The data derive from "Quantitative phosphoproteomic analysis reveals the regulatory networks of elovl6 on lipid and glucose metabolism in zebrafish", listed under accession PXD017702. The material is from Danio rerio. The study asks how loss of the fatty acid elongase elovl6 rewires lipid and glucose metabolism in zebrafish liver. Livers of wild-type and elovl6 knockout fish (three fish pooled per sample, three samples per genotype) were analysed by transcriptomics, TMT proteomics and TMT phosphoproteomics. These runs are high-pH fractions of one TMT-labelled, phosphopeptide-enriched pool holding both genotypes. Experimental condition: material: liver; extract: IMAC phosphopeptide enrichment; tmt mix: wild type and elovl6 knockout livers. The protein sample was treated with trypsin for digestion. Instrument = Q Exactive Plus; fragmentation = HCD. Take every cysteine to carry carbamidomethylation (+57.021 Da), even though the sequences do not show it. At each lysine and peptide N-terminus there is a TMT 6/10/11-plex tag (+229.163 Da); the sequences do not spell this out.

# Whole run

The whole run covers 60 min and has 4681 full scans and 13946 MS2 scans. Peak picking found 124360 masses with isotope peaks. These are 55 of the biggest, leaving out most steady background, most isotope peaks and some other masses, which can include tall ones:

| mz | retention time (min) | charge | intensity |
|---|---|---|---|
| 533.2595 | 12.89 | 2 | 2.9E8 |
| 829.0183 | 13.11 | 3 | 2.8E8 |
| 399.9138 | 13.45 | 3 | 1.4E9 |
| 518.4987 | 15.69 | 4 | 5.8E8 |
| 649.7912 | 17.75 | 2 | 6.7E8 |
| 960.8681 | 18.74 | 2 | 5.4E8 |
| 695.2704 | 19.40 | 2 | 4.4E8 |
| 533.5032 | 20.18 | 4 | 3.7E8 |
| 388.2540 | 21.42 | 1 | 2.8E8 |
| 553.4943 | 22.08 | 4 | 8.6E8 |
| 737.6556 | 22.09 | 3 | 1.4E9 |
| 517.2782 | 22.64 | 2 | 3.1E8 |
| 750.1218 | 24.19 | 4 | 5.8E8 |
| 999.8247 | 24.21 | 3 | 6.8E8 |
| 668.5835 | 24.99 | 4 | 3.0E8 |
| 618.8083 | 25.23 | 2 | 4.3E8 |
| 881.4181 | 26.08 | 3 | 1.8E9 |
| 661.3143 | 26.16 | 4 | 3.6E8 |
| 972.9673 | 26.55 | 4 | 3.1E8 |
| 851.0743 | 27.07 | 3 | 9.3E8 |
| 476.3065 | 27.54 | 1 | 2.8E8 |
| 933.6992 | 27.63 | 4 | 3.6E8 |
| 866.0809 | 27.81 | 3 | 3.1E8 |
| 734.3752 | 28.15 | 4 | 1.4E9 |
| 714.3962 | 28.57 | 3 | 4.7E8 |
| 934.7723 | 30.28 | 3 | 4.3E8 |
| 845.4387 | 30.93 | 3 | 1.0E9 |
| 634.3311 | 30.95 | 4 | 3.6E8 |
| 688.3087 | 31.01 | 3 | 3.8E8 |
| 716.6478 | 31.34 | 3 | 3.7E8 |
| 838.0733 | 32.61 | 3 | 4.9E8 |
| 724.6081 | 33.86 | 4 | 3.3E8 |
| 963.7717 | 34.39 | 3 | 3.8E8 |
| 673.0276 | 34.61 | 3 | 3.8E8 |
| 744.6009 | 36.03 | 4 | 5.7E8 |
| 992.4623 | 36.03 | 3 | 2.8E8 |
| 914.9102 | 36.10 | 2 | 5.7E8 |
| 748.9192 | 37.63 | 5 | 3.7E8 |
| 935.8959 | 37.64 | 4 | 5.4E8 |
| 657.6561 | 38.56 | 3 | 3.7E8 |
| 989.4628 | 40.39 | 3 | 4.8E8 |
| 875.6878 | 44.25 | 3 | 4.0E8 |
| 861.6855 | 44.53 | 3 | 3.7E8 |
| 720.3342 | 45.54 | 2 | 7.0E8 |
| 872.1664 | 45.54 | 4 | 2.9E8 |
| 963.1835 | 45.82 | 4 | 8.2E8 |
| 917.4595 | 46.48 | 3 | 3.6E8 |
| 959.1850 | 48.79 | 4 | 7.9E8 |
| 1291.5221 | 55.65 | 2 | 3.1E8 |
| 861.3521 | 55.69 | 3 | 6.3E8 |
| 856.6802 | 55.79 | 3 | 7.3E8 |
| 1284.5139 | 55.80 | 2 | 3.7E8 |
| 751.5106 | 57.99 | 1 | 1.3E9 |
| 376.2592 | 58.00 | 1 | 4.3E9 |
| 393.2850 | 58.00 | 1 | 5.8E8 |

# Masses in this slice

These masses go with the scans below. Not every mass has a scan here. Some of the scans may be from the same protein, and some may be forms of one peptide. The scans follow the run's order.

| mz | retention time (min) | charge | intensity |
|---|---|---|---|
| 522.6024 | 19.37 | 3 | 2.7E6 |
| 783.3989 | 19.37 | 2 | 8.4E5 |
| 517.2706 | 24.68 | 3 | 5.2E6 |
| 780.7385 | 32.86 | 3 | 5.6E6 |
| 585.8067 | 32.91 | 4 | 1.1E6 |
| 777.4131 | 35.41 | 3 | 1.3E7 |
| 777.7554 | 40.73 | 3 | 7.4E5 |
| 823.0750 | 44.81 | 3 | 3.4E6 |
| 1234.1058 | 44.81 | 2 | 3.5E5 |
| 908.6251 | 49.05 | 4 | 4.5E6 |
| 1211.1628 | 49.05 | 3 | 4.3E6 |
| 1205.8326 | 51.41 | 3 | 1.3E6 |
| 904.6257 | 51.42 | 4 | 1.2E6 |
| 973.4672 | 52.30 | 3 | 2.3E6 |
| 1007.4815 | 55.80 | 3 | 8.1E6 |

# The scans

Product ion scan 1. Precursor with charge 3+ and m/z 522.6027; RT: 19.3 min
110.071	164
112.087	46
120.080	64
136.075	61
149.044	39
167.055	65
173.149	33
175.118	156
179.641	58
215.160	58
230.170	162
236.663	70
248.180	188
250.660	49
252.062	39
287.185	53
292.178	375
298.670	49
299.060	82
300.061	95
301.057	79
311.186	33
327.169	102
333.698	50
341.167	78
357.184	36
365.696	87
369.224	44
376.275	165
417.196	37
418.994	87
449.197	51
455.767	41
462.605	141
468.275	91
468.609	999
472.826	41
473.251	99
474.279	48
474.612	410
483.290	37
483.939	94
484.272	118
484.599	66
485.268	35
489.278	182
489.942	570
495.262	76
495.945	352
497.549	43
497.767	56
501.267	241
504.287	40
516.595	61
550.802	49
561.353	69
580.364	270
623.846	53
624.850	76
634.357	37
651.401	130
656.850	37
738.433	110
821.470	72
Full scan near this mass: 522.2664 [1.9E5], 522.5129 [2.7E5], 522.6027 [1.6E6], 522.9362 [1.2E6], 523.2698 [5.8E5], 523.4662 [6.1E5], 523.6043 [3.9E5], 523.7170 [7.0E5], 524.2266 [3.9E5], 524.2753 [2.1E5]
Likeliest peptide: RNT(+79.97)M(+15.99)SAGFK (confident, 99%)
Fragment ions: 112.087 immonium R-NH3, 120.080 immonium F, 230.170 intact tag, 250.660 b2++, 292.178 b3-H3PO4++, 341.167 b3++, 365.696 b4-H3PO4++, 376.275 y1, 449.197 b5-H2O++, 483.290 b2-NH3, 489.942 p-H3PO4+++, 501.267 p-CH4SO+++, 516.595 p-H2O+++, 580.364 y3, 651.401 y4, 738.433 y5, 821.470 y6-CH4SO

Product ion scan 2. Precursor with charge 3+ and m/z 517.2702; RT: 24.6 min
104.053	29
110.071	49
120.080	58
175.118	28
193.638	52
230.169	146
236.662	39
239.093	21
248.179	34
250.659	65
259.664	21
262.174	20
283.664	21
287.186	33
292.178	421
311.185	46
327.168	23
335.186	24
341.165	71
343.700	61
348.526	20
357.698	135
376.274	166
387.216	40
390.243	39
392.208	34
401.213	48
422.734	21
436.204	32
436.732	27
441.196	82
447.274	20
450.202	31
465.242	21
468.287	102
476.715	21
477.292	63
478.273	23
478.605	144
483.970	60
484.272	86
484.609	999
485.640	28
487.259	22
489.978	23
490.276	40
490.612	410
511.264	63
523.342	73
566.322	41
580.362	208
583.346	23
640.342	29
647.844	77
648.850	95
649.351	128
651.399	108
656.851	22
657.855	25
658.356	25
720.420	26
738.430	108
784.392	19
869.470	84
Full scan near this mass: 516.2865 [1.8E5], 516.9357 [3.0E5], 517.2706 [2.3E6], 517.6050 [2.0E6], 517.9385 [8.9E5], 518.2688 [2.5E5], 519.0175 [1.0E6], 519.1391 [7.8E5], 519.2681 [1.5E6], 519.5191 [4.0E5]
Relative to scan 1, the neutral mass is about 16.00 Da lighter. Shared peaks include scan 1's b2++, b3++, y1, y3, y4 and y5.
Likeliest peptide: RNT(+79.97)MSAGFK (confident, 99%)
Fragment ions: 104.053 immonium M, 120.080 immonium F, 193.638 b1++, 230.169 intact tag, 250.659 b2++, 262.174 y2++, 292.178 b3-H3PO4++, 341.165 b3++, 357.698 b4-H3PO4++, 376.274 y1, 401.213 b5-H3PO4++, 436.732 b6-H3PO4++, 441.196 b5-H2O++, 450.202 b5++, 465.242 b7-H3PO4++, 476.715 b6-H2O++, 484.609 p-H3PO4+++, 511.264 p-H2O+++, 523.342 y2, 580.362 y3, 583.346 b3-H3PO4, 651.399 y4, 720.420 y5-H2O, 738.430 y5, 869.470 y6

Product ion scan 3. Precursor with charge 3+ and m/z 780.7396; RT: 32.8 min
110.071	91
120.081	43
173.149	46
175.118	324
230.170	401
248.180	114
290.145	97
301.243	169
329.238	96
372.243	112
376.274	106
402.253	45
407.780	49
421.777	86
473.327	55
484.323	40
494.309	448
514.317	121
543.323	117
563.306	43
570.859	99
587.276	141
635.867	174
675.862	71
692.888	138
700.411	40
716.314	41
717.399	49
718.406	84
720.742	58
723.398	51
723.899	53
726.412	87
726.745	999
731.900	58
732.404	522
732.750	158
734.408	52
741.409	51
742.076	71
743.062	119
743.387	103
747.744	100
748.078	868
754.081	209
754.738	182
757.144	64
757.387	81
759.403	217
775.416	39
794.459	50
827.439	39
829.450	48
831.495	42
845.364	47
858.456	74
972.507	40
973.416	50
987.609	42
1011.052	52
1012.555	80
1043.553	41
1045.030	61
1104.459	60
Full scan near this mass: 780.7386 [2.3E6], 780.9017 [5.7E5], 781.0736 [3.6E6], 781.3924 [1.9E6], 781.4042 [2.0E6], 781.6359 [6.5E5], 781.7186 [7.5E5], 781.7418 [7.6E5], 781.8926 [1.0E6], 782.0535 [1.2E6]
Likeliest peptide: VM(+15.99)LGET(+79.97)NPADSKPGTIR (confident, 99%)
Fragment ions: 175.118 y1, 230.170 intact tag, 301.243 a1, 329.238 b1, 494.309 y7++, 543.323 y5, 635.867 y10++, 692.888 y11++, 734.408 y12-H3PO4++, 748.078 p-H3PO4+++, 759.403 p-CH4SO+++, 775.416 b5, 827.439 y14-H3PO4++, 858.456 b6-H3PO4, 972.507 b7-H3PO4, 987.609 y7

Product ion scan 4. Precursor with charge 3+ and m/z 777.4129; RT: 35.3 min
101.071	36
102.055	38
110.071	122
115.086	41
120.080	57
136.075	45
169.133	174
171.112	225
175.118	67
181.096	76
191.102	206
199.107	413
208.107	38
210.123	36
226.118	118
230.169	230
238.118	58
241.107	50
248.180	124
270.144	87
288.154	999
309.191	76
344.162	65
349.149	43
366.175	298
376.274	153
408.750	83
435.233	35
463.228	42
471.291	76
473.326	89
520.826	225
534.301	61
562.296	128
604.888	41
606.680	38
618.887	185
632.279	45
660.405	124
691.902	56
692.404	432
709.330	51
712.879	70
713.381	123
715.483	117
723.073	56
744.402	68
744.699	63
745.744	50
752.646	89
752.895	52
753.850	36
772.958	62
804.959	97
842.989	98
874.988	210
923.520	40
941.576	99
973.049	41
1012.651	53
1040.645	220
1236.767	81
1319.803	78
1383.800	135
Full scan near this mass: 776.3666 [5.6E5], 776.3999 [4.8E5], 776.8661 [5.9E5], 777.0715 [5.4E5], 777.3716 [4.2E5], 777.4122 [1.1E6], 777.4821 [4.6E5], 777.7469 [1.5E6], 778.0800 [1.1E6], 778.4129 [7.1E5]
Likeliest peptide: GAKPEVPVM(+15.99)PQGT(+79.97)PVPTA (confident, 99%)
Fragment ions: 101.071 immonium Q, 102.055 immonium E, 171.112 int(PT-CO), 181.096 int(PT-H2O), 191.102 y2, 199.107 int(PT), 226.118 int(PQ), 230.169 intact tag, 270.144 y3-H2O, 288.154 y3, 344.162 int(PVM(+15.99)), 471.291 b5++, 520.826 b6++, 618.887 b8++, 692.404 b9++, 715.483 b3, 804.959 b11++, 874.988 b13-H3PO4++, 923.520 b14-H3PO4++, 941.576 b5, 973.049 b15-H3PO4++, 1012.651 a6, 1040.645 b6, 1236.767 b8, 1319.803 b9-CH4SO, 1383.800 b9

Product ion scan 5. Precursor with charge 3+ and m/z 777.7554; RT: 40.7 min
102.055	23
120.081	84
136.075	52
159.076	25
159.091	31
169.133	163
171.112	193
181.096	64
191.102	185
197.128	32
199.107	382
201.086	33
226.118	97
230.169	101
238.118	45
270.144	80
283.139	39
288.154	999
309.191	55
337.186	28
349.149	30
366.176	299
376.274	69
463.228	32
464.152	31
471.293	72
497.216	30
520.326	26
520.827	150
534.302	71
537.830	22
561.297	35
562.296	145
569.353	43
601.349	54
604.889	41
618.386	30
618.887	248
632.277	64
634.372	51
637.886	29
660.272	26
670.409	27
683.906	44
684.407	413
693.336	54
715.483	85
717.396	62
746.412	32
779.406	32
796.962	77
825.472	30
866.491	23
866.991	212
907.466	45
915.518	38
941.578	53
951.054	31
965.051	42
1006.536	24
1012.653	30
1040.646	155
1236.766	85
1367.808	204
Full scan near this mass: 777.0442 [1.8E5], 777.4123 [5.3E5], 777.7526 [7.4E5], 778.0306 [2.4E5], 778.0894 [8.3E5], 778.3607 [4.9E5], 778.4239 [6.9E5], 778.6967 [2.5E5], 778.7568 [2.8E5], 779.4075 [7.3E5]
Likeliest peptide: GAKPEVPVMPQGT(+79.97)P(+15.99)VPTA as its M+1 isotope (leaning, 80%); else anything else (doubtful, 20%)
Fragment ions: 102.055 immonium E, 169.133 int(VP-CO), 171.112 int(PT-CO), 181.096 int(PT-H2O), 191.102 y2, 197.128 int(VP), 199.107 int(PT), 226.118 int(PQ), 230.169 intact tag, 270.144 y3-H2O, 283.139 int(PQG), 288.154 y3, 464.152 int(PQGT(+79.97)), 471.293 b5++, 520.827 b6++, 569.353 b7++, 618.887 b8++, 684.407 b9++, 715.483 b3, 796.962 b11++, 825.472 b12++, 866.991 b13-H3PO4++, 907.466 b13-NH3++, 941.578 b5, 1012.653 a6, 1040.646 b6, 1236.766 b8, 1367.808 b9

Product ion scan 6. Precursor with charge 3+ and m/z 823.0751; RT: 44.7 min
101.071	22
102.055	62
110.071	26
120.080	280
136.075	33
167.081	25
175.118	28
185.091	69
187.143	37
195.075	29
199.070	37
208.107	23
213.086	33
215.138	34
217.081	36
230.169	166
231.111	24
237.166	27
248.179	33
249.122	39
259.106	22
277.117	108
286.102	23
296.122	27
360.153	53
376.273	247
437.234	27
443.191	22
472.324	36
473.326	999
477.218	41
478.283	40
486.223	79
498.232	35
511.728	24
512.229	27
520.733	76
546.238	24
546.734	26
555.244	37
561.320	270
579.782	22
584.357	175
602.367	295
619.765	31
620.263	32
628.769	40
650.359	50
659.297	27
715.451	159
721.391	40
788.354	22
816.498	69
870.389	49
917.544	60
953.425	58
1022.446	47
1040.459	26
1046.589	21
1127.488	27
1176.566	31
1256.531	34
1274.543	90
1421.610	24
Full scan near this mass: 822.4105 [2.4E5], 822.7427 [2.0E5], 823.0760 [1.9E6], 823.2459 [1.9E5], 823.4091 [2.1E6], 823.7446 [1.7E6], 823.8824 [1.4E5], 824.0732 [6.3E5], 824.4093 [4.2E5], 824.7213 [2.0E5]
Likeliest peptide: TFT(+79.97)PNTSSEFETTIEPK (confident, 99%)
Fragment ions: 102.055 immonium E, 120.080 immonium F, 187.143 int(TI-CO), 199.070 int(SE-H2O), 215.138 int(TI), 217.081 int(SE), 230.169 intact tag, 237.166 y2++, 249.122 int(EF-CO), 259.106 int(EF-H2O), 277.117 int(EF), 376.273 y1, 473.326 y2, 478.283 b2, 561.320 b3-H3PO4, 584.357 y3-H2O, 602.367 y3, 659.297 b3, 715.451 y4, 816.498 y5, 870.389 b5, 917.544 y6, 953.425 b6-H2O, 1040.459 b7-H2O, 1046.589 y7, 1127.488 b8-H2O, 1176.566 b9-H3PO4, 1256.531 b9-H2O, 1274.543 b9, 1421.610 b10

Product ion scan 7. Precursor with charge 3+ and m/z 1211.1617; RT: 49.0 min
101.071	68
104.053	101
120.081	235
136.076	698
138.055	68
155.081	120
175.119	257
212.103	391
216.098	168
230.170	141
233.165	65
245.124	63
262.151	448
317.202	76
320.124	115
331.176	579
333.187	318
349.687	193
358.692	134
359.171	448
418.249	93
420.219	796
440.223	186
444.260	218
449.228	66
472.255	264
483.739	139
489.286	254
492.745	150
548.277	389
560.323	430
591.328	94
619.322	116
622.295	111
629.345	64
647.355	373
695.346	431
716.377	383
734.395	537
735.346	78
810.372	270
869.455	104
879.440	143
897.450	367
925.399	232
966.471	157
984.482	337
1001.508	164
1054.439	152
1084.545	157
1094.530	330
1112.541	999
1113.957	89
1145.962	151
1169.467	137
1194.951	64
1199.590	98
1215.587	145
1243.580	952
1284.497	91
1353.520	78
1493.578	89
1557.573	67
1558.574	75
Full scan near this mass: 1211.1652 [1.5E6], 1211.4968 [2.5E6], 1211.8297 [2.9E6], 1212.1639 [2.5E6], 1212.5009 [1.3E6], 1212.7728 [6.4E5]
Likeliest peptide: STAASSYSQMPGGFLFDGM(+15.99)S(+79.97)DDEDDFQSASR (confident, 99%)
Fragment ions: 101.071 immonium Q, 104.053 immonium M, 120.081 immonium F, 136.076 immonium Y, 155.081 int(PG), 175.119 y1, 212.103 int(PGG), 216.098 int(SQ), 230.170 intact tag, 245.124 y2-NH3, 262.151 y2, 317.202 b1, 320.124 int(FDG), 333.187 y3, 359.171 int(PGGF), 418.249 b2, 420.219 y4, 472.255 int(PGGFL), 489.286 b3, 548.277 y5, 560.323 b4, 619.322 int(PGGFLF), 629.345 b5-H2O, 647.355 b5, 695.346 y6, 716.377 b6-H2O, 810.372 y7, 869.455 a7, 879.440 b7-H2O, 897.450 b7, 925.399 y8, 966.471 b8-H2O, 984.482 b8, 1054.439 y9, 1084.545 a9, 1094.530 b9-H2O, 1112.541 b9, 1145.962 y21-H3PO4++, 1169.467 y10, 1194.951 y21++, 1215.587 a10, 1243.580 b10, 1284.497 y11, 1353.520 y12-H3PO4, 1557.573 y14-H3PO4, 1558.574 y14-H3PO4 M+1

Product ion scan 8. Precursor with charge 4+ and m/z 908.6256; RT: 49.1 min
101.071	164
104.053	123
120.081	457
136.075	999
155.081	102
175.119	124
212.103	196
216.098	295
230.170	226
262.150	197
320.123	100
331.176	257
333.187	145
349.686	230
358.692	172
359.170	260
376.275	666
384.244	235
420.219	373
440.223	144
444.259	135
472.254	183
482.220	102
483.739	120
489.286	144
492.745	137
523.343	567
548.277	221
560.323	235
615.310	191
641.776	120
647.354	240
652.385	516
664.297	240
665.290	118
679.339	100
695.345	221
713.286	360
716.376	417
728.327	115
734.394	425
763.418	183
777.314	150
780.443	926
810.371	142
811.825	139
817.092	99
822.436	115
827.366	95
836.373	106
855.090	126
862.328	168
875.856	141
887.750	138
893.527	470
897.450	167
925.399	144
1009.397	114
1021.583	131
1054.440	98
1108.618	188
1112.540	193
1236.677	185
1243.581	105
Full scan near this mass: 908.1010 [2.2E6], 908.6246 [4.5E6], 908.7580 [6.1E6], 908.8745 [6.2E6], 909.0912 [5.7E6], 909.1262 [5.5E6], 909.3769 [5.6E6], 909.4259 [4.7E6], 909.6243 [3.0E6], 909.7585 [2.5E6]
Same neutral mass as scan 7, at another charge and at about the same time. Recurring here: that scan's y2, y3, y4, y5, y6, y7, y8 and y9.
Likeliest peptide: STAASSYSQMPGGFLFDGM(+15.99)S(+79.97)DDEDDFQSASR (fairly confident, 90%); else STAASSYSQM(+15.99)PGGFLFDGMS(+79.97)DDEDDFQSASR (doubtful, 5%)
Fragment ions, taking the likeliest candidate: 101.071 immonium Q, 104.053 immonium M, 120.081 immonium F, 136.075 immonium Y, 175.119 y1, 212.103 int(PGG), 230.170 intact tag, 262.150 y2, 320.123 int(FDG), 333.187 y3, 359.170 int(PGGF), 420.219 y4, 472.254 int(PGGFL), 489.286 b3, 548.277 y5, 560.323 b4, 647.354 b5, 695.345 y6, 716.376 b6-H2O, 734.394 b6, 810.371 y7, 897.450 b7, 925.399 y8, 1054.440 y9, 1112.540 b9, 1243.581 b10

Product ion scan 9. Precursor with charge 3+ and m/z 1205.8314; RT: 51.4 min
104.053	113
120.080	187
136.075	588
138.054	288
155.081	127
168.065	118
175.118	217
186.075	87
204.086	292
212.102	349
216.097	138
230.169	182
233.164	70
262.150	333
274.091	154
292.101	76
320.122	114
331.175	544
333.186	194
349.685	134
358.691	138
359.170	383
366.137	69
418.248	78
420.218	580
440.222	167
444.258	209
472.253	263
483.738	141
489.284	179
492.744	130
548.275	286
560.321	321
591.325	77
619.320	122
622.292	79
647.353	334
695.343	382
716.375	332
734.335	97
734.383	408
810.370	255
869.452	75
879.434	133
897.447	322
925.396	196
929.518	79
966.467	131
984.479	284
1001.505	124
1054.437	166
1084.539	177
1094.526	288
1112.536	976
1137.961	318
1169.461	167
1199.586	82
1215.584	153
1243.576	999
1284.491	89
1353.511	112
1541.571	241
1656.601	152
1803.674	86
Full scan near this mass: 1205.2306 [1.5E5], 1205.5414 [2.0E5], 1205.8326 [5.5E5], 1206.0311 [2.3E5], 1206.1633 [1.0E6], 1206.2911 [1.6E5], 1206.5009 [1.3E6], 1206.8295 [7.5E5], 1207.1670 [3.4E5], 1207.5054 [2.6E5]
Compared with scan 7, the neutral mass is about 15.99 Da lighter. Shared peaks include scan 7's y4, y5, y6, y7, y8, y9, y10 and y11.
Likeliest peptide: STAASSYSQMPGGFLFDGMS(+79.97)DDEDDFQSASR (confident, 99%)
Fragment ions: 104.053 immonium M, 120.080 immonium F, 136.075 immonium Y, 155.081 int(PG), 175.118 y1, 212.102 int(PGG), 216.097 int(SQ), 230.169 intact tag, 262.150 y2, 320.122 int(FDG), 333.186 y3, 359.170 int(PGGF), 418.248 b2, 420.218 y4, 472.253 int(PGGFL), 489.284 b3, 548.275 y5, 560.321 b4, 619.320 int(PGGFLF), 647.353 b5, 695.343 y6, 716.375 b6-H2O, 734.383 b6, 810.370 y7, 869.452 a7, 879.434 b7-H2O, 897.447 b7, 925.396 y8, 966.467 b8-H2O, 984.479 b8, 1054.437 y9, 1084.539 a9, 1094.526 b9-H2O, 1112.536 b9, 1137.961 y21-H3PO4++, 1169.461 y10, 1215.584 a10, 1243.576 b10, 1284.491 y11, 1353.511 y12-H3PO4, 1541.571 y14-H3PO4, 1656.601 y15-H3PO4, 1803.674 y16-H3PO4

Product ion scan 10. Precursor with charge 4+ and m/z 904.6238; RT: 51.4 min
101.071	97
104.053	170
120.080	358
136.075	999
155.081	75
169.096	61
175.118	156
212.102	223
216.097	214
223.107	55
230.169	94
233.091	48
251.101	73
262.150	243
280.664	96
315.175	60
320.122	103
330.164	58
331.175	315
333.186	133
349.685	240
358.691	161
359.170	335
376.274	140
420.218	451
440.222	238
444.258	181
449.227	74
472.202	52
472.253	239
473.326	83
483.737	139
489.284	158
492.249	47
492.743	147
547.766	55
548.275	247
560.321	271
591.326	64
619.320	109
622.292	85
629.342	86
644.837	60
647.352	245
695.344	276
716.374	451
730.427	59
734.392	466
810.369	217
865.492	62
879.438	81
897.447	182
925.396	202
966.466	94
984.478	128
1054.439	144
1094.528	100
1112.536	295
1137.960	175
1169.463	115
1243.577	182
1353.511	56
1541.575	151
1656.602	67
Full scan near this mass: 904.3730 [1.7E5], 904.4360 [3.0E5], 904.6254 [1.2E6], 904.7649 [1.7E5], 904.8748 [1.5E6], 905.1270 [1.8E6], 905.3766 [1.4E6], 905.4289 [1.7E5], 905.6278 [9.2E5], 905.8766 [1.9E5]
The same neutral mass as scan 9, in a different charge state and at about the same time. The peaks in common include scan 9's y3, y4, y5, y6, y7, y8, y9 and y10.
Likeliest peptide: STAASSYSQMPGGFLFDGMS(+79.97)DDEDDFQSASR (confident, 99%)
Fragment ions: 101.071 immonium Q, 104.053 immonium M, 120.080 immonium F, 136.075 immonium Y, 155.081 int(PG), 175.118 y1, 212.102 int(PGG), 216.097 int(SQ), 223.107 int(SY-CO), 230.169 intact tag, 233.091 int(SY-H2O), 251.101 int(SY), 262.150 y2, 315.175 y3-H2O, 320.122 int(FDG), 333.186 y3, 359.170 int(PGGF), 420.218 y4, 472.253 int(PGGFL), 489.284 b3, 548.275 y5, 560.321 b4, 619.320 int(PGGFLF), 629.342 b5-H2O, 647.352 b5, 695.344 y6, 716.374 b6-H2O, 810.369 y7, 879.438 b7-H2O, 897.447 b7, 925.396 y8, 966.466 b8-H2O, 984.478 b8, 1054.439 y9, 1094.528 b9-H2O, 1112.536 b9, 1137.960 y21-H3PO4++, 1169.463 y10, 1243.577 b10, 1353.511 y12-H3PO4, 1541.575 y14-H3PO4, 1656.602 y15-H3PO4

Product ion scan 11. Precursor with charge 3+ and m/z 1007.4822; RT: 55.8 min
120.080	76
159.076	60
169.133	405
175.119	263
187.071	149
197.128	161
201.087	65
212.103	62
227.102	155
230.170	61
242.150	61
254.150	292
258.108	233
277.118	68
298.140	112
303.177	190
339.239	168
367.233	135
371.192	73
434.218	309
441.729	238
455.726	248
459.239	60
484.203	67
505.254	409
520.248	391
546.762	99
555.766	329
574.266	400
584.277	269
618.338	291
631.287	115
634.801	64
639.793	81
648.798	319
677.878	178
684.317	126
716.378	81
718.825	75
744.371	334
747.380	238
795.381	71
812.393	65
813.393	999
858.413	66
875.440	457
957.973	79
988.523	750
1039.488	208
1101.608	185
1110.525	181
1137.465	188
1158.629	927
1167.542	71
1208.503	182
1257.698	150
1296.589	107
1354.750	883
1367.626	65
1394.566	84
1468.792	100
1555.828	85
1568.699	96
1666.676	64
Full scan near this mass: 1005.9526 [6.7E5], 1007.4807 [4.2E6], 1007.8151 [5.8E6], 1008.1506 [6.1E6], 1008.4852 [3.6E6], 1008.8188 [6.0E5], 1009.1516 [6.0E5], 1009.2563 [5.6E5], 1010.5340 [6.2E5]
Likeliest peptide: DNN(+0.98)GLS(+79.97)PEAGEASNPVGILQELAMQR (fairly confident, 90%)
Fragment ions: 159.076 int(AS), 169.133 int(PV-CO), 175.119 y1, 187.071 int(GE), 197.128 int(PV), 201.087 int(EA), 212.103 int(NP), 227.102 int(PE), 230.170 intact tag, 242.150 int(LQ), 254.150 int(PVG), 258.108 int(QE), 298.140 int(PEA), 303.177 y2, 367.233 int(PVGI), 371.192 int(LQE), 434.218 y3, 459.239 b2, 484.203 int(PEAGE), 505.254 y4, 574.266 b3, 618.338 y5, 631.287 b4, 677.878 y12++, 716.378 a5, 744.371 b5, 747.380 y6, 813.393 b6-H3PO4, 858.413 y7-NH3, 875.440 y7, 988.523 y8, 1039.488 b8-H3PO4, 1101.608 y9, 1110.525 b9-H3PO4, 1137.465 b8, 1158.629 y10, 1167.542 b10-H3PO4, 1208.503 b9, 1257.698 y11, 1296.589 b11-H3PO4, 1354.750 y12, 1367.626 b12-H3PO4, 1394.566 b11, 1468.792 y13, 1555.828 y14, 1568.699 b14-H3PO4, 1666.676 b14

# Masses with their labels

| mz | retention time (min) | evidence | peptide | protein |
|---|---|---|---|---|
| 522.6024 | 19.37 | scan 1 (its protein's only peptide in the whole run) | RNT(+79.97)M(+15.99)SAGFK | mepce (rests on one peptide) |
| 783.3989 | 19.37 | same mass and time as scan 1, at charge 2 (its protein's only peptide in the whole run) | RNT(+79.97)M(+15.99)SAGFK | mepce (rests on one peptide) |
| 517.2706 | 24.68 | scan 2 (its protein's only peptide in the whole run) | RNT(+79.97)MSAGFK | mepce (rests on one peptide) |
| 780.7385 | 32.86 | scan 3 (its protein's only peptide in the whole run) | VM(+15.99)LGET(+79.97)NPADSKPGTIR | nme2b.1 (rests on one peptide) |
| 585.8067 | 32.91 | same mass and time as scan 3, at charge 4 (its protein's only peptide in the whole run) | VM(+15.99)LGET(+79.97)NPADSKPGTIR | nme2b.1 (rests on one peptide) |
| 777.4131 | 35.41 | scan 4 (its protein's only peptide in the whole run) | GAKPEVPVM(+15.99)PQGT(+79.97)PVPTA | rps3 (rests on one peptide) |
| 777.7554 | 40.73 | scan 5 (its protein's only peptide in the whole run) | GAKPEVPVMPQGT(+79.97)P(+15.99)VPTA as its M+1 isotope (uncertain) | rps3, if the peptide is right (rests on one peptide) |
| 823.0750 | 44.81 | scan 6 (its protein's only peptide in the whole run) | TFT(+79.97)PNTSSEFETTIEPK | camsap1b (rests on one peptide) |
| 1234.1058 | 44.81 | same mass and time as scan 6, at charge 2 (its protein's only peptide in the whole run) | TFT(+79.97)PNTSSEFETTIEPK | camsap1b (rests on one peptide) |
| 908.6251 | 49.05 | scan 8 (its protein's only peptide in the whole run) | STAASSYSQMPGGFLFDGM(+15.99)S(+79.97)DDEDDFQSASR (site uncertain) | ubl7b (rests on one peptide) |
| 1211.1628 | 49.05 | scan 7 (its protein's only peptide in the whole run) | STAASSYSQMPGGFLFDGM(+15.99)S(+79.97)DDEDDFQSASR | ubl7b (rests on one peptide) |
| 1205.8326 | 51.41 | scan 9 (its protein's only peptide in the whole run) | STAASSYSQMPGGFLFDGMS(+79.97)DDEDDFQSASR | ubl7b (rests on one peptide) |
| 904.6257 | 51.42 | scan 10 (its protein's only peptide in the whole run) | STAASSYSQMPGGFLFDGMS(+79.97)DDEDDFQSASR | ubl7b (rests on one peptide) |
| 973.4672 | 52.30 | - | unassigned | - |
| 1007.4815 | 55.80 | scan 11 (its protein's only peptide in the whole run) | DNN(+0.98)GLS(+79.97)PEAGEASNPVGILQELAMQR | prkra (rests on one peptide) |